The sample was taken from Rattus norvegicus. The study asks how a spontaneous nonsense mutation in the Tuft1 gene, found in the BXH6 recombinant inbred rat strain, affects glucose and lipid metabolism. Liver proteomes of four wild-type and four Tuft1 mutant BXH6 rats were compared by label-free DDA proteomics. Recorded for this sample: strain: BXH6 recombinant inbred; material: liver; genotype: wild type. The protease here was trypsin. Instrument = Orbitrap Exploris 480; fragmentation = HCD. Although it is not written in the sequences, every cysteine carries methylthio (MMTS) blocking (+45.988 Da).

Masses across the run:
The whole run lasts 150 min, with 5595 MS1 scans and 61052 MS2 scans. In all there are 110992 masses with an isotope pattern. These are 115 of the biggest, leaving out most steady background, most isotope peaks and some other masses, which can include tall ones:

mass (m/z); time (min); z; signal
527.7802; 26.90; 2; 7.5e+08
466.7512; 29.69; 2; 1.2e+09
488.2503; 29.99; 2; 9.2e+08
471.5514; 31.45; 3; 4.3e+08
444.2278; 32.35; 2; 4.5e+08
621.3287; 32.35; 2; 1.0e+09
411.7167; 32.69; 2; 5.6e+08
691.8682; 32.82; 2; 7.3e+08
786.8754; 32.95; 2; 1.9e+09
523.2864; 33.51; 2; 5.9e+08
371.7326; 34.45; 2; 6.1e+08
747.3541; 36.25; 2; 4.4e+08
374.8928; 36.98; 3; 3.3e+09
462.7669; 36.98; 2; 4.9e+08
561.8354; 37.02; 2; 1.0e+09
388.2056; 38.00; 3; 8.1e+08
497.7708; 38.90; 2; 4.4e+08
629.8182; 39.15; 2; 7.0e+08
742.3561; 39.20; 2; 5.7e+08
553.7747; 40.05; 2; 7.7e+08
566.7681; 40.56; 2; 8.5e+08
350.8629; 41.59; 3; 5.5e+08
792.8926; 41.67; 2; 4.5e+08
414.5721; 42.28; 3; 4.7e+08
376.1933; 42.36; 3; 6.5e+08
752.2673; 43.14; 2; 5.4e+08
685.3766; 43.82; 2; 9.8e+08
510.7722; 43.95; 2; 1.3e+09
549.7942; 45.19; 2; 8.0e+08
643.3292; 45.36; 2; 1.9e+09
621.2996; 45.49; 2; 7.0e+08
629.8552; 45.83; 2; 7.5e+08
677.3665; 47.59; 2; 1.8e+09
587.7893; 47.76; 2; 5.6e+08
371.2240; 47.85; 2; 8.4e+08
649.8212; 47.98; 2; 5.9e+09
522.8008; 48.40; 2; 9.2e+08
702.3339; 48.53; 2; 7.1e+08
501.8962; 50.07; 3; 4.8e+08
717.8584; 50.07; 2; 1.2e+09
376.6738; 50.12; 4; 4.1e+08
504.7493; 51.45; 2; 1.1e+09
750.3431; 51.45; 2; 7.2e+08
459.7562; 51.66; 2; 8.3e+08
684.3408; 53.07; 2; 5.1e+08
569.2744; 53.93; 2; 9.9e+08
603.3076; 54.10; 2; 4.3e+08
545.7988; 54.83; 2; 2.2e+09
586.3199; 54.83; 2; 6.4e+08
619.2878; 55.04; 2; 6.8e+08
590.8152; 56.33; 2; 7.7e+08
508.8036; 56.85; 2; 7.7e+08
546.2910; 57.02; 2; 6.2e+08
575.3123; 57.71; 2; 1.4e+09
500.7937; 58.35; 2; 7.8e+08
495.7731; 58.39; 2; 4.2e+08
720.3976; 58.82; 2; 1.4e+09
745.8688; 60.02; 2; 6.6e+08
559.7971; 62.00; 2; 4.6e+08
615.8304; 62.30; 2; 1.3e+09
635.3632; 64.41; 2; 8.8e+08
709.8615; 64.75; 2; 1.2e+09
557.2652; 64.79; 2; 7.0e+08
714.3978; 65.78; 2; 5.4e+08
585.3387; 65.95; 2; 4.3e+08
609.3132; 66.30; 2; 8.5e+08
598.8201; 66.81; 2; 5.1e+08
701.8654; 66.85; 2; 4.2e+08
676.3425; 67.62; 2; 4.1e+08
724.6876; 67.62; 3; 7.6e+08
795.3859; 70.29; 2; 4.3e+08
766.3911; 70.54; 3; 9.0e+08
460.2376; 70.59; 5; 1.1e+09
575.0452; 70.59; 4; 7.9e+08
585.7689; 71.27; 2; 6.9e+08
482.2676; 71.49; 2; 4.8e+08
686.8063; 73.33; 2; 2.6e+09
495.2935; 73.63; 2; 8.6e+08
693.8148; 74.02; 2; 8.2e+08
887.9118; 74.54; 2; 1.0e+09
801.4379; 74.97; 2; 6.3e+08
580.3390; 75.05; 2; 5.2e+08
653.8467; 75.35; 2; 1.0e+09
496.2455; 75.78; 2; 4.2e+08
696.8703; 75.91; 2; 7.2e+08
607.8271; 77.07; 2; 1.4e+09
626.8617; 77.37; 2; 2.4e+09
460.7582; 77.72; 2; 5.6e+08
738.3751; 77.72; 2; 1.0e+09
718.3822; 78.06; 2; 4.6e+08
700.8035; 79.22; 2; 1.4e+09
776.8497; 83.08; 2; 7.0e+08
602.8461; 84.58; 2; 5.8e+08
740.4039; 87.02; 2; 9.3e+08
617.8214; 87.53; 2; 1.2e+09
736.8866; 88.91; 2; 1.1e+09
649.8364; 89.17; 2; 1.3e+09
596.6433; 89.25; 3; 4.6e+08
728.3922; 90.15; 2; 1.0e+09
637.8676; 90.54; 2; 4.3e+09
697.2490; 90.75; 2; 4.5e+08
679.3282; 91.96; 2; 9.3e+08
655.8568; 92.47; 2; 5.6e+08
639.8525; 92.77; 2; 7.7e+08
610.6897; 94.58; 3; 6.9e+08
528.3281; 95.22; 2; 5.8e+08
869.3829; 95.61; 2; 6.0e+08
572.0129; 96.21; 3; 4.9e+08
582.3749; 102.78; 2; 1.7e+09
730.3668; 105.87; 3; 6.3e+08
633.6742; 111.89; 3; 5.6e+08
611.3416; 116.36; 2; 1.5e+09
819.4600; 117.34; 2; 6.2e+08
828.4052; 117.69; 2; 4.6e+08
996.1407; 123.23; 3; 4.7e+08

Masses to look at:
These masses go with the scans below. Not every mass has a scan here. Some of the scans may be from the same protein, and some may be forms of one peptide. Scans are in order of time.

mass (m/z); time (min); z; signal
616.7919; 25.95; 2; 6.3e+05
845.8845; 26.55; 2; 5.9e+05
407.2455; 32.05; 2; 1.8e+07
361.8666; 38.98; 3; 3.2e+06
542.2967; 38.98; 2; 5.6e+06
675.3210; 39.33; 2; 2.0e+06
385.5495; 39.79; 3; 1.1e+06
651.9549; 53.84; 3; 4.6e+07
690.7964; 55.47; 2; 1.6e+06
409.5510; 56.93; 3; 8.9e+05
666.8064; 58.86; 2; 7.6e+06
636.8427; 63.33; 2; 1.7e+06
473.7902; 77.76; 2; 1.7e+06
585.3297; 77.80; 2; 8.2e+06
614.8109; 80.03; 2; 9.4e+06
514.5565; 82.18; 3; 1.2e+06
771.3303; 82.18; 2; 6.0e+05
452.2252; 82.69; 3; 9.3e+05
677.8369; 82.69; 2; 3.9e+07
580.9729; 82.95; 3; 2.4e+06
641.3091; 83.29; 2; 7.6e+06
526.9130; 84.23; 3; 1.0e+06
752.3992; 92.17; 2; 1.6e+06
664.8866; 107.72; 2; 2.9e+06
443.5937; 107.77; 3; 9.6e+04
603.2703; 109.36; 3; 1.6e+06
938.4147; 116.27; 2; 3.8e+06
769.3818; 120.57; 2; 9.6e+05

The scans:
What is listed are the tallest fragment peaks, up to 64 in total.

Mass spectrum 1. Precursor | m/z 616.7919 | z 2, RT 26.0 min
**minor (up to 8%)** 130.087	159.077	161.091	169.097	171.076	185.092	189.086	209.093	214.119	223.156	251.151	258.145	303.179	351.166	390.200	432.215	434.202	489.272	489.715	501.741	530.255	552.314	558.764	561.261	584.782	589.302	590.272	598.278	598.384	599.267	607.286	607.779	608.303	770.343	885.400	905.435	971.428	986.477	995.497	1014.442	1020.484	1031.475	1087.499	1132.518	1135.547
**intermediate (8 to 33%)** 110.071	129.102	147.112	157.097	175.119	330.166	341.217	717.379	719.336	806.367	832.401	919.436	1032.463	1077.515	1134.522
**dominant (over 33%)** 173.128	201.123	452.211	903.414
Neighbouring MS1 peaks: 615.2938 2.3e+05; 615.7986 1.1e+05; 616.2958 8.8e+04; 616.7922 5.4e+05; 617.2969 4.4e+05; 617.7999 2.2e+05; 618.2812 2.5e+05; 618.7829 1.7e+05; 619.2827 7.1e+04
Proposed peptide: SLEPSTGEEQR
Confidence in the match: 99%
Alternatives: n/a
Peaks accounted for:
m/z 175.12: y1
m/z 303.18: y2
m/z 432.22: y3
m/z 561.26: y4
m/z 719.34: y6
m/z 806.37: y7
m/z 903.41: y8
m/z 452.21: y8^2
m/z 1032.46: y9
m/z 201.12: b2
m/z 330.17: b3
m/z 351.17: y6-H2O^2
m/z 885.40: y8-H2O
m/z 1014.44: y9-H2O
m/z 173.13: a2
m/z 607.78: prec-H2O^2
m/z 159.08: TG internal
m/z 161.09: ST-CO internal
m/z 171.08: ST-H2O internal
m/z 185.09: PS internal
m/z 189.09: ST internal
Apparently also in the isolation window: VGGTSDVEVNEK/2 at m/z 617.30, with y1 147.11, b2 157.10, b3 214.12, y3 390.20, y6 717.38, y7 832.40, y8 919.44, y9 1020.48, y11 1134.52

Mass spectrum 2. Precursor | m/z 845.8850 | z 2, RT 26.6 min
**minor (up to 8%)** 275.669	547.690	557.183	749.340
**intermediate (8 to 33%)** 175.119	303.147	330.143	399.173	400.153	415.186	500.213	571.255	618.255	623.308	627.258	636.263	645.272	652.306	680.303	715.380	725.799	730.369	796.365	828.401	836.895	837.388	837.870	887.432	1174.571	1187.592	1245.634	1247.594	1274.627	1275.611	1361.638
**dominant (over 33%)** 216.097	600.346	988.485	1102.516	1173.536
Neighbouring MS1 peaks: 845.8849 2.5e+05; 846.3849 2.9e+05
Proposed peptide: TNNSTANTGDDPSLQR
Confidence in the match: 99%
Alternatives: n/a
Peaks accounted for:
m/z 175.12: y1
m/z 600.35: y5
m/z 715.38: y6
m/z 887.43: y8
m/z 988.49: y9
m/z 1102.52: y10
m/z 1173.54: y11
m/z 1361.64: y13
m/z 216.10: b2
m/z 330.14: b3
m/z 400.15: b4-NH3
m/z 500.21: b5-H2O
m/z 571.26: b6-H2O
m/z 836.90: prec-H2O^2
m/z 837.39: prec-NH3^2

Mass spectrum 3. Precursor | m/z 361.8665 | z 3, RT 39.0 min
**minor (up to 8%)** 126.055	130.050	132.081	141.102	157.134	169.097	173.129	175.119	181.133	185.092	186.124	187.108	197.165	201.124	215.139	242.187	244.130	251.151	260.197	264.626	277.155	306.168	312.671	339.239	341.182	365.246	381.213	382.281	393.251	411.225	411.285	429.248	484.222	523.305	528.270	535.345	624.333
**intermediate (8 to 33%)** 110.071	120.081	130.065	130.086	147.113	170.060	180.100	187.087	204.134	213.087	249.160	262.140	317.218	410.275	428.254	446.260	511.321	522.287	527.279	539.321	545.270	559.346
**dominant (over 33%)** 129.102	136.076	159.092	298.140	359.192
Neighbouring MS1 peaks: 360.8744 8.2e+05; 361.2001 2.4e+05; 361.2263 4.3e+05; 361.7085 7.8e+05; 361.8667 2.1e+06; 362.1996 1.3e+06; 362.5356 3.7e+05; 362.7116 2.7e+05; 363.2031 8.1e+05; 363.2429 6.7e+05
Proposed peptide: KLPAEWPDK
Confidence in the match: 99%
Alternatives: n/a
Peaks accounted for:
m/z 147.11: y1
m/z 262.14: y2
m/z 359.19: y3
m/z 180.10: y3^2
m/z 545.27: y4
m/z 242.19: b2
m/z 339.24: b3
m/z 410.28: b4
m/z 539.32: b5
m/z 129.10: y1-H2O
m/z 130.09: y1-NH3
m/z 244.13: y2-H2O
m/z 341.18: y3-H2O
m/z 264.63: y4-NH3^2
m/z 393.25: b4-NH3
m/z 522.29: b5-NH3
m/z 382.28: a4
m/z 511.32: a5
m/z 141.10: PA-CO internal
m/z 169.10: PA internal
m/z 185.09: PD-CO internal
m/z 213.09: PD internal
m/z 298.14: PAE internal
m/z 411.23: LPAE internal
m/z 484.22: PAEW internal
m/z 159.09: immonium W

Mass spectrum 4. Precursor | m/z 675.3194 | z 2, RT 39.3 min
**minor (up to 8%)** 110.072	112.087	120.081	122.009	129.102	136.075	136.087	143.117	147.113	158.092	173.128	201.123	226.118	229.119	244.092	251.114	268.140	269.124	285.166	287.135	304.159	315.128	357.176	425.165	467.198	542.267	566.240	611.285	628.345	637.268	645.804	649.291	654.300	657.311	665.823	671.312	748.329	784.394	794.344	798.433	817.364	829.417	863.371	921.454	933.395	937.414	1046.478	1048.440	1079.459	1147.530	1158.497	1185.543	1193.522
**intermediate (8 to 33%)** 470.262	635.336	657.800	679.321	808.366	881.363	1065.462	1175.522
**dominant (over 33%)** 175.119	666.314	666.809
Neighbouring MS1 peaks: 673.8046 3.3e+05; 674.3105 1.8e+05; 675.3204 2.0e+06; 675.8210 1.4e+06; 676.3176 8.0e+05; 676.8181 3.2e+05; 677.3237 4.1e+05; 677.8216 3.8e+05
Proposed peptide: QRQEELCLER
Confidence in the match: 99%
Alternatives: n/a
Peaks accounted for:
m/z 175.12: y1
m/z 304.16: y2
m/z 566.24: y4
m/z 679.32: y5
m/z 808.37: y6
m/z 937.41: y7
m/z 1065.46: y8
m/z 611.29: y9^2
m/z 285.17: b2
m/z 542.27: b4
m/z 671.31: b5
m/z 784.39: b6
m/z 933.40: b7
m/z 467.20: b7^2
m/z 1046.48: b8
m/z 1175.52: b9
m/z 158.09: y1-NH3
m/z 287.14: y2-NH3
m/z 1048.44: y8-NH3
m/z 268.14: b2-NH3
m/z 1158.50: b9-NH3
m/z 666.31: prec-H2O^2
m/z 666.81: prec-NH3^2
m/z 112.09: immonium R-NH3

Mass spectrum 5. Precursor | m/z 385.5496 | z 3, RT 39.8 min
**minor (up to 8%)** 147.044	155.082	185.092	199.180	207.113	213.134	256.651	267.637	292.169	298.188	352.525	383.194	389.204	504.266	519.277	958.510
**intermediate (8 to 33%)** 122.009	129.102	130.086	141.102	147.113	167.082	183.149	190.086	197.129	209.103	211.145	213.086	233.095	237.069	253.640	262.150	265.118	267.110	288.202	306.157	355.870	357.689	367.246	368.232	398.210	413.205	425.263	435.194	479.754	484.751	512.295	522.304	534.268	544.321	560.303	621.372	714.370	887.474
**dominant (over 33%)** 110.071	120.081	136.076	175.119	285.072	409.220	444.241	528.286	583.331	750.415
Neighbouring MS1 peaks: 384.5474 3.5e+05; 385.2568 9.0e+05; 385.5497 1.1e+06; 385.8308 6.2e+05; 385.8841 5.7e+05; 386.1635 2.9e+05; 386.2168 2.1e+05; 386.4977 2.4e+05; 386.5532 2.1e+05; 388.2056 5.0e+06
Proposed peptide: VPAHEVLFSR
Confidence in the match: 99%
Alternatives: n/a
Peaks accounted for:
m/z 175.12: y1
m/z 262.15: y2
m/z 409.22: y3
m/z 522.30: y4
m/z 621.37: y5
m/z 750.42: y6
m/z 887.47: y7
m/z 444.24: y7^2
m/z 958.51: y8
m/z 528.29: y9^2
m/z 352.53: y9^3
m/z 197.13: b2
m/z 534.27: b5
m/z 267.64: b5^2
m/z 519.28: y9-H2O^2
m/z 209.10: AH internal
m/z 267.11: HE internal
m/z 306.16: PAH internal
m/z 110.07: immonium H
m/z 120.08: immonium F
Apparently also in the isolation window: CYEMASHLR/3 at m/z 385.83, with y2 288.20, y3 425.26, y4 512.30, y5 583.33, y6 714.37

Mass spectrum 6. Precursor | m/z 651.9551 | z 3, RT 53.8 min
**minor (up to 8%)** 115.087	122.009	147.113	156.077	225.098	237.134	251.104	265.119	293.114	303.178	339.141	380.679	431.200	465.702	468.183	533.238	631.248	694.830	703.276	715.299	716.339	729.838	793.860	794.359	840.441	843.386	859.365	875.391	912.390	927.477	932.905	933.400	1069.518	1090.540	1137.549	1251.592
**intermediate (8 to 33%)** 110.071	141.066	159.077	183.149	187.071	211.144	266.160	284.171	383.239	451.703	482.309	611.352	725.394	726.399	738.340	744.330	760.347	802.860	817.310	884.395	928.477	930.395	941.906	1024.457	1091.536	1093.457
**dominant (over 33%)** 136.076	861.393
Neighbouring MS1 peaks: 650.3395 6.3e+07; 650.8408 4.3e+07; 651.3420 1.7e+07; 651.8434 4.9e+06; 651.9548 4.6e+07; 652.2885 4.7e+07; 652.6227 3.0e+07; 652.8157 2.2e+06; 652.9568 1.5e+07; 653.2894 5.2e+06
Proposed peptide: ADYESHNLYTCEVVHK
Confidence in the match: 99%
Alternatives: n/a
Peaks accounted for:
m/z 147.11: y1
m/z 284.17: y2
m/z 383.24: y3
m/z 482.31: y4
m/z 611.35: y5
m/z 760.35: y6
m/z 380.68: y6^2
m/z 861.39: y7
m/z 431.20: y7^2
m/z 1024.46: y8
m/z 1137.55: y9
m/z 1251.59: y10
m/z 694.83: y11^2
m/z 738.34: y12^2
m/z 802.86: y13^2
m/z 884.40: y14^2
m/z 941.91: y15^2
m/z 187.07: b2
m/z 703.28: b6
m/z 817.31: b7
m/z 930.40: b8
m/z 465.70: b8^2
m/z 1093.46: b9
m/z 266.16: y2-H2O
m/z 843.39: y7-H2O
m/z 729.84: y12-NH3^2
m/z 793.86: y13-H2O^2
m/z 794.36: y13-NH3^2
m/z 875.39: y14-H2O^2
m/z 932.91: y15-H2O^2
m/z 933.40: y15-NH3^2
m/z 912.39: b8-H2O
m/z 159.08: a2
m/z 225.10: SH internal
m/z 237.13: VH internal
m/z 265.12: YT internal
m/z 293.11: YE internal
m/z 339.14: SHN internal
m/z 468.18: ESHN internal
m/z 110.07: immonium H
m/z 136.08: immonium Y

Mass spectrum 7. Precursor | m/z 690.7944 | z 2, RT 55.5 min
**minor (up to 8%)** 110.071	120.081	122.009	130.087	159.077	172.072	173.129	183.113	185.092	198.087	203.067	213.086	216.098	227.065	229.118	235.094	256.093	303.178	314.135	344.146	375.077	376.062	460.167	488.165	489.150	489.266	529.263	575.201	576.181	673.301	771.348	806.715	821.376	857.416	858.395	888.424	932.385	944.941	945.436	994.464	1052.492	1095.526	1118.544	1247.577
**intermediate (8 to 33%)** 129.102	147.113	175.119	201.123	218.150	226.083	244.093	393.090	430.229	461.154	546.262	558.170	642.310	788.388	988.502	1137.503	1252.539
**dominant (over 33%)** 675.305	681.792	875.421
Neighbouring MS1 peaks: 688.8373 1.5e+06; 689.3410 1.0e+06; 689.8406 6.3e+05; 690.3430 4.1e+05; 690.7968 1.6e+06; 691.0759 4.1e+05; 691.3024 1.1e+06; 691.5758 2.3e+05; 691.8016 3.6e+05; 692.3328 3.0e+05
Proposed peptide: QDCISLEDQQR
Confidence in the match: 90%
Alternatives: n/a
Peaks accounted for:
m/z 175.12: y1
m/z 303.18: y2
m/z 546.26: y4
m/z 675.31: y5
m/z 788.39: y6
m/z 875.42: y7
m/z 988.50: y8
m/z 1137.50: y9
m/z 1252.54: y10
m/z 244.09: b2
m/z 393.09: b3
m/z 857.42: y7-H2O
m/z 858.40: y7-NH3
m/z 226.08: b2-H2O
m/z 227.07: b2-NH3
m/z 375.08: b3-H2O
m/z 376.06: b3-NH3
m/z 488.17: b4-H2O
m/z 489.15: b4-NH3
m/z 576.18: b5-NH3
m/z 216.10: a2
m/z 681.79: prec-H2O^2
m/z 173.13: IS-CO internal
m/z 183.11: IS-H2O internal
m/z 201.12: IS internal

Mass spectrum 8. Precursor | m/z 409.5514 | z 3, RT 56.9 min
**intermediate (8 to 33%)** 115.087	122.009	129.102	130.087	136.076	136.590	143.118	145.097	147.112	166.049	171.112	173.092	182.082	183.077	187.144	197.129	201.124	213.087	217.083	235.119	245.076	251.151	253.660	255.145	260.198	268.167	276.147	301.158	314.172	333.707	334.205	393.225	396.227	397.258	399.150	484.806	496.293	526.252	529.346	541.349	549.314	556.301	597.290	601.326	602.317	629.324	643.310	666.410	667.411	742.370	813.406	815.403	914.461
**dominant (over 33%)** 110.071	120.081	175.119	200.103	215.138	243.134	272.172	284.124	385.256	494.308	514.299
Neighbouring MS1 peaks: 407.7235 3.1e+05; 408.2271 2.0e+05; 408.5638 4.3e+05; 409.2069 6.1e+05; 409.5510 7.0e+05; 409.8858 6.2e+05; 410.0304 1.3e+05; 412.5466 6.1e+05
Proposed peptide: AQITAVCPHIK
Confidence in the match: 99%
Alternatives: n/a
Peaks accounted for:
m/z 147.11: y1
m/z 260.20: y2
m/z 397.26: y3
m/z 494.31: y4
m/z 643.31: y5
m/z 742.37: y6
m/z 813.41: y7
m/z 914.46: y8
m/z 200.10: b2
m/z 129.10: y1-H2O
m/z 130.09: y1-NH3
m/z 183.08: b2-NH3
m/z 396.23: b4-H2O
m/z 110.07: immonium H

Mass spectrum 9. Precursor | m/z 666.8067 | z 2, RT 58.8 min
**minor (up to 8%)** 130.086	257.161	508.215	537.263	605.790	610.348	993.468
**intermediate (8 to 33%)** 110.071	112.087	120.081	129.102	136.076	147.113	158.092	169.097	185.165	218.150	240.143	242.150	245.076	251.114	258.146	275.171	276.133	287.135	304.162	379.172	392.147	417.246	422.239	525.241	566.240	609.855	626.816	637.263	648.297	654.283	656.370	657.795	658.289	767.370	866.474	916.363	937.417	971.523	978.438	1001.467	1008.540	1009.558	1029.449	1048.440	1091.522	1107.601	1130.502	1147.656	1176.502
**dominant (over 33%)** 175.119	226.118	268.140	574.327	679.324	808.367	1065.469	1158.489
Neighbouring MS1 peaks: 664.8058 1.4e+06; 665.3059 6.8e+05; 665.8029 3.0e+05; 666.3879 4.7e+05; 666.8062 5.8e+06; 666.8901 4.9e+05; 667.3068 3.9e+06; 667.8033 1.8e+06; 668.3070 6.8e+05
Relative to scan 4, the neutral mass is about 17.03 Da lighter. Recurring here: scan 4's y1, y2, y4, y5, y6, y7 and y8. Moved by the same mass: scan 4's b2 to 268.14, b4 to 525.24, b5 to 654.28, b6 to 767.37, b7 to 916.36.
Proposed peptide: (-17.03)-QRQEELCLER
Confidence in the match: 99%
Alternatives: n/a
Peaks accounted for:
m/z 175.12: y1
m/z 304.16: y2
m/z 417.25: y3
m/z 566.24: y4
m/z 679.32: y5
m/z 808.37: y6
m/z 937.42: y7
m/z 1065.47: y8
m/z 268.14: b2
m/z 525.24: b4
m/z 654.28: b5
m/z 767.37: b6
m/z 916.36: b7
m/z 1029.45: b8
m/z 1158.49: b9
m/z 158.09: y1-NH3
m/z 287.14: y2-NH3
m/z 1048.44: y8-NH3
m/z 251.11: b2-NH3
m/z 379.17: b3-NH3
m/z 508.22: b4-NH3
m/z 637.26: b5-NH3
m/z 240.14: a2
m/z 1130.50: a9
m/z 657.80: prec-H2O^2
m/z 658.29: prec-NH3^2
m/z 112.09: immonium R-NH3

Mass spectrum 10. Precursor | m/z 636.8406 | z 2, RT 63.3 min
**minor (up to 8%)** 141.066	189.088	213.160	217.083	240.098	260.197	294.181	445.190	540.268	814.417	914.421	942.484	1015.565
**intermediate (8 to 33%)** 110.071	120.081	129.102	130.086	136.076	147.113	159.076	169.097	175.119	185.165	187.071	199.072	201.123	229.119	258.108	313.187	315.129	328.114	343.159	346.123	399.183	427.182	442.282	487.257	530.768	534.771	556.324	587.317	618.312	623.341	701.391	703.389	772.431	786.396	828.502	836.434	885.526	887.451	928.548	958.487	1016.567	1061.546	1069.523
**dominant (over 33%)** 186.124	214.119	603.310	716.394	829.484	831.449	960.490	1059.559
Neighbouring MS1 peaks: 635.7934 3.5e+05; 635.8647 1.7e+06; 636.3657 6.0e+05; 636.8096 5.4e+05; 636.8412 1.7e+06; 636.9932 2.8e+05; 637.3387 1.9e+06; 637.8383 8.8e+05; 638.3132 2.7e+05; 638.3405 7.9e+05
Proposed peptide: NVVEQFNPGLR
Confidence in the match: 99%
Alternatives: n/a
Peaks accounted for:
m/z 175.12: y1
m/z 556.32: y5
m/z 703.39: y6
m/z 831.45: y7
m/z 960.49: y8
m/z 1059.56: y9
m/z 214.12: b2
m/z 313.19: b3
m/z 814.42: y7-NH3
m/z 942.48: y8-H2O
m/z 186.12: a2
m/z 201.12: VE-CO internal
m/z 229.12: VE internal
m/z 240.10: EQ-H2O internal
m/z 258.11: EQ internal
m/z 120.08: immonium F

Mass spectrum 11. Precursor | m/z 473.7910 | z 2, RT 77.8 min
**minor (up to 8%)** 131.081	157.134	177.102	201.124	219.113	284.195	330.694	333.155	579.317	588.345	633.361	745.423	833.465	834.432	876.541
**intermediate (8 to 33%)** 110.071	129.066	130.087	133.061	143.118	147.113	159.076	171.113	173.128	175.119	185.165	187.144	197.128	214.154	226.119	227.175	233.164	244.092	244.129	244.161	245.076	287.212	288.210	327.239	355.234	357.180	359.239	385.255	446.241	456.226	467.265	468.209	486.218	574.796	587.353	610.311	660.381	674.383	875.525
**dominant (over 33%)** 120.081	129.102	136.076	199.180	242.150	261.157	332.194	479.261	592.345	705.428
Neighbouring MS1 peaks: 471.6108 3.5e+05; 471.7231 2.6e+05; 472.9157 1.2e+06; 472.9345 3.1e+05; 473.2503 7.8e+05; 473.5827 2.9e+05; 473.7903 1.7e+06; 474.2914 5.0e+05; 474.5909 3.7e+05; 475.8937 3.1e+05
Proposed peptide: AGLLIFANK
Confidence in the match: 98%
Alternatives: n/a
Peaks accounted for:
m/z 147.11: y1
m/z 261.16: y2
m/z 332.19: y3
m/z 479.26: y4
m/z 592.35: y5
m/z 705.43: y6
m/z 129.07: b2
m/z 242.15: b3
m/z 355.23: b4
m/z 129.10: y1-H2O
m/z 130.09: y1-NH3
m/z 244.13: y2-NH3
m/z 214.15: a3
m/z 327.24: a4
m/z 143.12: GL-CO internal
m/z 171.11: GL internal
m/z 199.18: LL-CO internal
m/z 219.11: FA internal
m/z 227.18: LL internal
m/z 284.20: GLL internal
m/z 333.16: FAN internal
m/z 446.24: IFAN internal
m/z 120.08: immonium F
Apparently also in the isolation window: QLDEVSASIDALR/3 at m/z 472.92, with y1 175.12, b3 357.18, y3 359.24, b4 486.22, y5 587.35, y6 674.38, y7 745.42

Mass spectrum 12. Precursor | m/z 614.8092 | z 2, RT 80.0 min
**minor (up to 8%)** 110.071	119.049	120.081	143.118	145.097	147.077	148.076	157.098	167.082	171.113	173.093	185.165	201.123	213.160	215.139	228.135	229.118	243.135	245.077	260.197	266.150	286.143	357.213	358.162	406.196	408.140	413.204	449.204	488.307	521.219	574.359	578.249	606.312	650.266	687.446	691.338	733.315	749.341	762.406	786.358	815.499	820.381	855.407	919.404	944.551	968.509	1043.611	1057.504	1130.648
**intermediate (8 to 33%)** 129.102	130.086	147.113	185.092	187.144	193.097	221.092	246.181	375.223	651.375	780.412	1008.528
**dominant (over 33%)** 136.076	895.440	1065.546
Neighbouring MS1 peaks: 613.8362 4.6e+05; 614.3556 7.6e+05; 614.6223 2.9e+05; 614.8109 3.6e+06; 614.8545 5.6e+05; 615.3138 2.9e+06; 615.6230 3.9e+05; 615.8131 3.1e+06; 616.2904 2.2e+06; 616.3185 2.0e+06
Proposed peptide: YGIDEYLEVK
Confidence in the match: 99%
Alternatives: n/a
Peaks accounted for:
m/z 147.11: y1
m/z 246.18: y2
m/z 375.22: y3
m/z 488.31: y4
m/z 651.38: y5
m/z 780.41: y6
m/z 895.44: y7
m/z 1008.53: y8
m/z 1065.55: y9
m/z 221.09: b2
m/z 449.20: b4
m/z 578.25: b5
m/z 129.10: y1-H2O
m/z 130.09: y1-NH3
m/z 357.21: y3-H2O
m/z 762.41: y6-H2O
m/z 193.10: a2
m/z 143.12: GI-CO internal
m/z 171.11: GI internal
m/z 201.12: ID-CO internal
m/z 215.14: LE-CO internal
m/z 229.12: ID internal
m/z 243.14: LE internal
m/z 245.08: DE internal
m/z 358.16: IDE internal
m/z 406.20: EYL internal
m/z 408.14: DEY internal
m/z 136.08: immonium Y

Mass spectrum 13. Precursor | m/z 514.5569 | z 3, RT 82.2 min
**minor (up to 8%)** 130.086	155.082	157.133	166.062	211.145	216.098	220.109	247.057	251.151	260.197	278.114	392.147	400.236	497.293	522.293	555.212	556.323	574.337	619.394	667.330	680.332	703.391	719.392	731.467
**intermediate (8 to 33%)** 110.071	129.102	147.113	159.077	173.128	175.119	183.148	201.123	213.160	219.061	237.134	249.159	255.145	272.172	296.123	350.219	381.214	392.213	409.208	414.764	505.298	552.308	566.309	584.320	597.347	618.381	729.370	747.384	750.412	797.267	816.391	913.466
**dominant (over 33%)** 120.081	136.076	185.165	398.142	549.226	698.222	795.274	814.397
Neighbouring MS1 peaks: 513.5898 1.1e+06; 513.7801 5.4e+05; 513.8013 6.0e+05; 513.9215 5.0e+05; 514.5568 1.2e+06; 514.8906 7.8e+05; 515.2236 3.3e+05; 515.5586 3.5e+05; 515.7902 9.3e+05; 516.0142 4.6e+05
Proposed peptide: VHLFSYPCCQPR
Confidence in the match: 99%
Alternatives: n/a
Peaks accounted for:
m/z 175.12: y1
m/z 272.17: y2
m/z 400.24: y3
m/z 549.23: y4
m/z 698.22: y5
m/z 795.27: y6
m/z 398.14: y6^2
m/z 237.13: b2
m/z 350.22: b3
m/z 497.29: b4
m/z 584.32: b5
m/z 747.38: b6
m/z 255.15: y2-NH3
m/z 566.31: b5-H2O
m/z 729.37: b6-H2O
m/z 556.32: a5
m/z 719.39: a6
m/z 219.06: PC-CO internal
m/z 247.06: PC internal
m/z 251.15: HL internal
m/z 110.07: immonium H
m/z 120.08: immonium F
m/z 136.08: immonium Y

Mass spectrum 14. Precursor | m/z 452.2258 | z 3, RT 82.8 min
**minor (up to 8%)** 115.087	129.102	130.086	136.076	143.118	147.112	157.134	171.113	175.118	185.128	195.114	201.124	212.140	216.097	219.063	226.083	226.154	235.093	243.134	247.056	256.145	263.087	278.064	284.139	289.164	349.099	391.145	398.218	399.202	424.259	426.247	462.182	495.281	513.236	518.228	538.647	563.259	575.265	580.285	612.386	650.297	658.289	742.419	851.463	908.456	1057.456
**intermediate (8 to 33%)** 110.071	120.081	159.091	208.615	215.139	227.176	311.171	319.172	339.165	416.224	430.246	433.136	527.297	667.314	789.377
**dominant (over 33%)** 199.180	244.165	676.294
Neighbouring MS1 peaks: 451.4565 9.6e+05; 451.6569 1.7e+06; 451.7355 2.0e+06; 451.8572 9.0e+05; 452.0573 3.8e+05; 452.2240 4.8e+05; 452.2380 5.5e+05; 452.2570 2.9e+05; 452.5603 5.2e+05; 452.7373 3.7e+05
Proposed peptide: IAICGAISQYNR
Confidence in the match: 90%
Alternatives: n/a
Peaks accounted for:
m/z 175.12: y1
m/z 289.16: y2
m/z 580.29: y4
m/z 667.31: y5
m/z 908.46: y8
m/z 1057.46: y9
m/z 185.13: b2
m/z 575.27: b6
m/z 563.26: y4-NH3
m/z 650.30: y5-NH3
m/z 157.13: a2
m/z 136.08: immonium Y

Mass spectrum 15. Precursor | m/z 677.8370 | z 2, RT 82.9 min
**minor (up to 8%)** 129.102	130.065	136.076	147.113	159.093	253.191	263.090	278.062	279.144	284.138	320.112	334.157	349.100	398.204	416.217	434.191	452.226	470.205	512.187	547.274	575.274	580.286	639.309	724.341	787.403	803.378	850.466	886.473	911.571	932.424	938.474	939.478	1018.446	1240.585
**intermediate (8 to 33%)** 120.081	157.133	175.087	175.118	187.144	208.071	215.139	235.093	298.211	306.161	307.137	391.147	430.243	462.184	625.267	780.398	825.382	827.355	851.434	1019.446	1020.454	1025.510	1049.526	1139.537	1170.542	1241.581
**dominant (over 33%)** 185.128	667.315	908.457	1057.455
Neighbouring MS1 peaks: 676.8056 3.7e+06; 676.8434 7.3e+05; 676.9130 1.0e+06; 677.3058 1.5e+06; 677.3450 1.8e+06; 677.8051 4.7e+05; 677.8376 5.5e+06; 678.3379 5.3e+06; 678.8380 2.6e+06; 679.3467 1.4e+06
The same neutral mass as scan 14, at another charge and at about the same time. The peaks in common include scan 14's b2, b6, y1, y4, y5, y8 and y9.
Proposed peptide: IAICGAISQYNR
Confidence in the match: 99%
Alternatives: n/a
Peaks accounted for:
m/z 175.12: y1
m/z 452.23: y3
m/z 580.29: y4
m/z 667.32: y5
m/z 780.40: y6
m/z 851.43: y7
m/z 908.46: y8
m/z 1057.46: y9
m/z 1170.54: y10
m/z 1241.58: y11
m/z 185.13: b2
m/z 298.21: b3
m/z 575.27: b6
m/z 157.13: a2
m/z 547.27: a6
m/z 235.09: IC-CO internal
m/z 263.09: IC internal
m/z 278.06: CGA internal
m/z 320.11: ICG internal
m/z 391.15: AICG internal
m/z 136.08: immonium Y

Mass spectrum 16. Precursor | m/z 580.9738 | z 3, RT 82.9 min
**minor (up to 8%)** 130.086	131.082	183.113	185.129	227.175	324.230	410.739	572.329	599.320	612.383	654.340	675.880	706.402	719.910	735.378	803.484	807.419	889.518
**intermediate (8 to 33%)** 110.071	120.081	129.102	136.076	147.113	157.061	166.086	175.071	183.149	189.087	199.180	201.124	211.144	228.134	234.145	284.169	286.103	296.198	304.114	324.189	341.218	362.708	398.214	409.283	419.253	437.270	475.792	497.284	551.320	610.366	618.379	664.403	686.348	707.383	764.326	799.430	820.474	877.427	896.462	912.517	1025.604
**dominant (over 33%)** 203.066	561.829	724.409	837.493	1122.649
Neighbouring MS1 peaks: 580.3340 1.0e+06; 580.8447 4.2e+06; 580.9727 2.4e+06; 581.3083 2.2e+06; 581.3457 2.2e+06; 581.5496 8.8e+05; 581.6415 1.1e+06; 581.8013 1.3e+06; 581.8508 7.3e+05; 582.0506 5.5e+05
Proposed peptide: SDTSDIPLLLSHVESK
Confidence in the match: 99%
Alternatives: n/a
Peaks accounted for:
m/z 147.11: y1
m/z 234.15: y2
m/z 599.32: y5
m/z 686.35: y6
m/z 799.43: y7
m/z 912.52: y8
m/z 1025.60: y9
m/z 1122.65: y10
m/z 561.83: y10^2
m/z 618.38: y11^2
m/z 675.88: y12^2
m/z 203.07: b2
m/z 304.11: b3
m/z 129.10: y1-H2O
m/z 130.09: y1-NH3
m/z 286.10: b3-H2O
m/z 175.07: a2
m/z 324.23: IPL internal
m/z 110.07: immonium H

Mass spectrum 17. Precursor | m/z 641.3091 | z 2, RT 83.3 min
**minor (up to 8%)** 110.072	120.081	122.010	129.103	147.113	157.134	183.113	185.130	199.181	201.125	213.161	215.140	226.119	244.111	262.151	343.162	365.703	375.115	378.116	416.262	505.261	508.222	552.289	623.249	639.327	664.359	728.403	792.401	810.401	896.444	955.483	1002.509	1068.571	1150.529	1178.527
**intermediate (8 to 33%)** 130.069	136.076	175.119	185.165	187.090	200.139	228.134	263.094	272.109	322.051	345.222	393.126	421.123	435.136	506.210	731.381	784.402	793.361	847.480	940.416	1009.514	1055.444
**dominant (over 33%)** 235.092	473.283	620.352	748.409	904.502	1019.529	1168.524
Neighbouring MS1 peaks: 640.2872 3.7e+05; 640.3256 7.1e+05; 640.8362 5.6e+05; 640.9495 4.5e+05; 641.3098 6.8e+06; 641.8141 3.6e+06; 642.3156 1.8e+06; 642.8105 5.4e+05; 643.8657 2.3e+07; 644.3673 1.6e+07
Proposed peptide: ICDGVQFGAGIR
Confidence in the match: 99%
Alternatives: n/a
Peaks accounted for:
m/z 175.12: y1
m/z 345.22: y3
m/z 416.26: y4
m/z 473.28: y5
m/z 620.35: y6
m/z 748.41: y7
m/z 847.48: y8
m/z 904.50: y9
m/z 1019.53: y10
m/z 1168.52: y11
m/z 378.12: b3
m/z 435.14: b4
m/z 731.38: y7-NH3
m/z 1002.51: y10-NH3
m/z 235.09: a2
m/z 200.14: VQ-CO internal
m/z 228.13: VQ internal
m/z 322.05: CDG internal
m/z 421.12: CDGV internal
m/z 120.08: immonium F

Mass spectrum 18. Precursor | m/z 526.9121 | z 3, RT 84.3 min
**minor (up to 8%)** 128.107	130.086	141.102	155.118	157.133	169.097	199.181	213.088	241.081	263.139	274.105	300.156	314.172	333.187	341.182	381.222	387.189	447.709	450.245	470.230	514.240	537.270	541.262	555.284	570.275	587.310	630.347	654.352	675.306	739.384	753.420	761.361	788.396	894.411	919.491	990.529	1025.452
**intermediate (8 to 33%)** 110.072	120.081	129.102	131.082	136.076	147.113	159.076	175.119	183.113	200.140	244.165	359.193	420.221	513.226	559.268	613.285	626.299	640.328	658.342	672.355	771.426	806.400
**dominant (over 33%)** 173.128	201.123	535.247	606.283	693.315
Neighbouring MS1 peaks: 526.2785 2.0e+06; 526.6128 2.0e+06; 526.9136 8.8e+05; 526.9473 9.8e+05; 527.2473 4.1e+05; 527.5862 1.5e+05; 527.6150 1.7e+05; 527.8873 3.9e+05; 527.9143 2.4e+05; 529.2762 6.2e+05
Proposed peptide: (-17.03)-QEISIMNCLHHPK
Confidence in the match: 90%
Alternatives: n/a
Peaks accounted for:
m/z 147.11: y1
m/z 244.17: y2
m/z 381.22: y3
m/z 894.41: y7
m/z 447.71: y7^2
m/z 1025.45: y8
m/z 513.23: y8^2
m/z 613.29: y10^2
m/z 241.08: b2
m/z 129.10: y1-H2O
m/z 130.09: y1-NH3
m/z 213.09: a2
m/z 110.07: immonium H

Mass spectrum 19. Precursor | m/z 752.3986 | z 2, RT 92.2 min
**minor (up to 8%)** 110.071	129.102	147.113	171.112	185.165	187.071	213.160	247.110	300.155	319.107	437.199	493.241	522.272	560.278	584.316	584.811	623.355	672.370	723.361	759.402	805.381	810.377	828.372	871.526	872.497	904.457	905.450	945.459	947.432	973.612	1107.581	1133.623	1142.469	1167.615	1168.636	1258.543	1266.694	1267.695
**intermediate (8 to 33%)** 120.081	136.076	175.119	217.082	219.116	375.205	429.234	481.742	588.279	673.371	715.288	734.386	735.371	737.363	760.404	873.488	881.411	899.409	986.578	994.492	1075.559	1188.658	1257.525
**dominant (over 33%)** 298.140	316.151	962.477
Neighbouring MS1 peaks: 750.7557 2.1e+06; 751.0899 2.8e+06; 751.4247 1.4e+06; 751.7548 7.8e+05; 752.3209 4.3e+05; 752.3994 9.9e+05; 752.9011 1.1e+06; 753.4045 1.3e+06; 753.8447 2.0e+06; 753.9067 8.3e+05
Proposed peptide: DTVLLPQTNFPMK
Confidence in the match: 99%
Alternatives: n/a
Peaks accounted for:
m/z 147.11: y1
m/z 375.21: y3
m/z 522.27: y4
m/z 737.36: y6
m/z 962.48: y8
m/z 481.74: y8^2
m/z 1075.56: y9
m/z 217.08: b2
m/z 316.15: b3
m/z 429.23: b4
m/z 129.10: y1-H2O
m/z 298.14: b3-H2O
m/z 185.17: VL-CO internal
m/z 213.16: VL internal
m/z 588.28: PQTNF internal
m/z 120.08: immonium F

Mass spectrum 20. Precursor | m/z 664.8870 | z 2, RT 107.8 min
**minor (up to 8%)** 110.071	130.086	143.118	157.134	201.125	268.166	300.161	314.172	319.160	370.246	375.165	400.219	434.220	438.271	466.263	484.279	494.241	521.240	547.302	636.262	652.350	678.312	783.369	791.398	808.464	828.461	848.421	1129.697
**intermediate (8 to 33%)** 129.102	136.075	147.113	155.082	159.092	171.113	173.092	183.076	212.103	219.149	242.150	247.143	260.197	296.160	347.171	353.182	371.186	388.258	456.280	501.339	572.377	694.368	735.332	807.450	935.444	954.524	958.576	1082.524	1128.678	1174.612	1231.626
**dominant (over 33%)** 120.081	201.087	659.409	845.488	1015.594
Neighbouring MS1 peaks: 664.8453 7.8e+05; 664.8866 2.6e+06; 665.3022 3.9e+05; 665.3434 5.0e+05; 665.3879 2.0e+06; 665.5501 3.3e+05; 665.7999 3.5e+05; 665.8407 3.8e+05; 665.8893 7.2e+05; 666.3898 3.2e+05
Proposed peptide: EALGLWSALQLK
Confidence in the match: 99%
Alternatives: n/a
Peaks accounted for:
m/z 147.11: y1
m/z 260.20: y2
m/z 388.26: y3
m/z 501.34: y4
m/z 572.38: y5
m/z 659.41: y6
m/z 845.49: y7
m/z 958.58: y8
m/z 1015.59: y9
m/z 1128.68: y10
m/z 201.09: b2
m/z 314.17: b3
m/z 484.28: b5
m/z 129.10: y1-H2O
m/z 130.09: y1-NH3
m/z 370.25: y3-H2O
m/z 828.46: y7-NH3
m/z 183.08: b2-H2O
m/z 296.16: b3-H2O
m/z 353.18: b4-H2O
m/z 466.26: b5-H2O
m/z 652.35: b6-H2O
m/z 173.09: a2
m/z 456.28: a5
m/z 143.12: LG-CO internal
m/z 171.11: LG internal
m/z 242.15: LQ internal
m/z 400.22: SALQ internal
m/z 159.09: immonium W

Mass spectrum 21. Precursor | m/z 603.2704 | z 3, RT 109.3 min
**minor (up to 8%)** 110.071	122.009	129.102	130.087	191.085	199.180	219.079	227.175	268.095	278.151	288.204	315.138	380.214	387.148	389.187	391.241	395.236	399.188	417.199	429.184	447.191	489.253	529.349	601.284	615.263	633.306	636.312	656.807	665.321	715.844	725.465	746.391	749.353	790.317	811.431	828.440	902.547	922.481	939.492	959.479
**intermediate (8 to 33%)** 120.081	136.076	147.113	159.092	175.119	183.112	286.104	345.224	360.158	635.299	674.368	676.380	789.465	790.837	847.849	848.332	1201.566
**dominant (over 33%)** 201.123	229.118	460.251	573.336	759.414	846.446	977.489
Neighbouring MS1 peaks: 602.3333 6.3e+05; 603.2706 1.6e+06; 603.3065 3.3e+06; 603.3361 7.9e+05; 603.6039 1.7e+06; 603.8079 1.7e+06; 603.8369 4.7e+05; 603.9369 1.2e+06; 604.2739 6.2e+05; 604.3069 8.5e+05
Proposed peptide: LDCTQCLQHPWLMK
Confidence in the match: 99%
Alternatives: n/a
Peaks accounted for:
m/z 147.11: y1
m/z 278.15: y2
m/z 391.24: y3
m/z 674.37: y5
m/z 811.43: y6
m/z 939.49: y7
m/z 1201.57: y9
m/z 601.28: y9^2
m/z 665.32: y10^2
m/z 715.84: y11^2
m/z 847.85: y13^2
m/z 229.12: b2
m/z 129.10: y1-H2O
m/z 130.09: y1-NH3
m/z 656.81: y10-NH3^2
m/z 201.12: a2
m/z 110.07: immonium H
m/z 159.09: immonium W

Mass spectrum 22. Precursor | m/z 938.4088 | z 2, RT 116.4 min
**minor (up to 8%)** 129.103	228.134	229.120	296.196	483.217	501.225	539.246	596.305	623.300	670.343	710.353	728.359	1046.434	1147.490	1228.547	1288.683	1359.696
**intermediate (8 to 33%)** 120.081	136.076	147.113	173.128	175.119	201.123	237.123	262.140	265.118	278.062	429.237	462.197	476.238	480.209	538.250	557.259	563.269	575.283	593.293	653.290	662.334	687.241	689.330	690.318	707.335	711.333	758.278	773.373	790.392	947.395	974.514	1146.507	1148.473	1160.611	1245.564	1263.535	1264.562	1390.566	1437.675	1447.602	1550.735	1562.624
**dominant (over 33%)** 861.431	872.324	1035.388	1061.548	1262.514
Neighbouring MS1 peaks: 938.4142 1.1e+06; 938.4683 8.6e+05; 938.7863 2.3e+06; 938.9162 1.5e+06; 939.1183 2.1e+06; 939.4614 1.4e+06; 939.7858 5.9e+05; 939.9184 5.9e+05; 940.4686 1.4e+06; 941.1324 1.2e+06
Proposed peptide: LSLDGQNIYNACCTLR
Confidence in the match: 90%
Alternatives: n/a
Peaks accounted for:
m/z 175.12: y1
m/z 538.25: y4
m/z 687.24: y5
m/z 758.28: y6
m/z 872.32: y7
m/z 1035.39: y8
m/z 1148.47: y9
m/z 1262.51: y10
m/z 1390.57: y11
m/z 1447.60: y12
m/z 1562.62: y13
m/z 201.12: b2
m/z 429.24: b4
m/z 728.36: b7
m/z 296.20: b3-H2O
m/z 596.31: b6-H2O
m/z 710.35: b7-H2O
m/z 711.33: b7-NH3
m/z 173.13: a2
m/z 228.13: NI internal
m/z 229.12: LD internal
m/z 136.08: immonium Y

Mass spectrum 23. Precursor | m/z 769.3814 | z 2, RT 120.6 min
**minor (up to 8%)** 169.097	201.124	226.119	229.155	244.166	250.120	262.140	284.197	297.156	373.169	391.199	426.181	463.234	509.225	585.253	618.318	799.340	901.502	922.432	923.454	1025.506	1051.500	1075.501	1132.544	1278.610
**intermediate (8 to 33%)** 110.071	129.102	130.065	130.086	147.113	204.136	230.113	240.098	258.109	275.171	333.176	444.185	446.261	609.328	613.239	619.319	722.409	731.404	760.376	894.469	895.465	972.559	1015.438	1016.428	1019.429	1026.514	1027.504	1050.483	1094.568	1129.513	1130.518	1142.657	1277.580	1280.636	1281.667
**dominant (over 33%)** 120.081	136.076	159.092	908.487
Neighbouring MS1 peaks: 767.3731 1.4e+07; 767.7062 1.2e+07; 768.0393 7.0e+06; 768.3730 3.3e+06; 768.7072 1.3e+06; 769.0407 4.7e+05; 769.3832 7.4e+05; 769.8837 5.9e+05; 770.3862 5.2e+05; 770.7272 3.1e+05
Proposed peptide: QEWWWLYIADK
Confidence in the match: 99%
Alternatives: n/a
Peaks accounted for:
m/z 147.11: y1
m/z 262.14: y2
m/z 333.18: y3
m/z 446.26: y4
m/z 609.33: y5
m/z 722.41: y6
m/z 908.49: y7
m/z 1094.57: y8
m/z 1280.64: y9
m/z 258.11: b2
m/z 444.19: b3
m/z 129.10: y1-H2O
m/z 130.09: y1-NH3
m/z 240.10: b2-H2O
m/z 426.18: b3-H2O
m/z 613.24: b4-NH3
m/z 230.11: a2
m/z 760.38: prec-H2O^2
m/z 373.17: WW internal
m/z 463.23: WLY internal
m/z 136.08: immonium Y
m/z 159.09: immonium W

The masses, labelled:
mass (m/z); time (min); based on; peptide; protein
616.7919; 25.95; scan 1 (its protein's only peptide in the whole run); SLEPSTGEEQR; Trmt10c (rests on one peptide)
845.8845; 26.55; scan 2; TNNSTANTGDDPSLQR; Baiap2l1
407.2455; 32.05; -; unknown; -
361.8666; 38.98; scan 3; KLPAEWPDK; Ptgr1
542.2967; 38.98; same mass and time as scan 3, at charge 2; KLPAEWPDK; Ptgr1
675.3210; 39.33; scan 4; QRQEELCLER; Rbp4
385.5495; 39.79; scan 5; VPAHEVLFSR; Dysf
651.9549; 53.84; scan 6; ADYESHNLYTCEVVHK; Ig kappa chain C region, B allele (P01835)
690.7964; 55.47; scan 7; QDCISLEDQQR; Dtx3l
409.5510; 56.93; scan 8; AQITAVCPHIK; Dtx3l
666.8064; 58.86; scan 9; (-17.03)-QRQEELCLER; Rbp4
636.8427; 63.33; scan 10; NVVEQFNPGLR; Baiap2l1
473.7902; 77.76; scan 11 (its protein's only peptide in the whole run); AGLLIFANK; Arl5a (rests on one peptide)
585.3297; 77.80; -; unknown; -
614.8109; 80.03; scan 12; YGIDEYLEVK; Aldh5a1
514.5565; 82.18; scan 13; VHLFSYPCCQPR; Eml2
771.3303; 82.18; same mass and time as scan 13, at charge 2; VHLFSYPCCQPR; Eml2
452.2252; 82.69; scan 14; IAICGAISQYNR; Ptgr1
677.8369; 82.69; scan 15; IAICGAISQYNR; Ptgr1
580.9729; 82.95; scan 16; SDTSDIPLLLSHVESK; Fam98b
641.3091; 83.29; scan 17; ICDGVQFGAGIR; Samm50
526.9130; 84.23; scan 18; (-17.03)-QEISIMNCLHHPK; Mylk
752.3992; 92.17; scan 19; DTVLLPQTNFPMK; Iars2
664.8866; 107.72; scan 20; EALGLWSALQLK; Fn3krp
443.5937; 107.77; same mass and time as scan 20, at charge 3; EALGLWSALQLK; Fn3krp
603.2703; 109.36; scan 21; LDCTQCLQHPWLMK; Mylk
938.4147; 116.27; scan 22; LSLDGQNIYNACCTLR; Ptbp1
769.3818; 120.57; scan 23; QEWWWLYIADK; Sec63

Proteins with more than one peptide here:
- Scans 2 and 10: 2 peptides of BAR/IMD domain-containing adapter protein 2-like 1 (Baiap2l1, Q3KR97). These scans cover residues 18-28 and 314-329 of its 516 residues.
- Scans 3, 14 and 15: 2 peptides of Prostaglandin reductase 1 (Ptgr1, P97584). These scans cover residues 104-112 and 236-247 of its 329 residues.
- Scans 7 and 8: 2 peptides of E3 ubiquitin-protein ligase (Dtx3l, D3Z8X6). These scans cover residues 217-227 and 356-366 of its 803 residues.
- Scans 18 and 21: 2 peptides of Myosin light chain kinase, smooth muscle (Mylk, D3ZFU9). These scans cover residues 1551-1563 and 1751-1764 of its 1961 residues.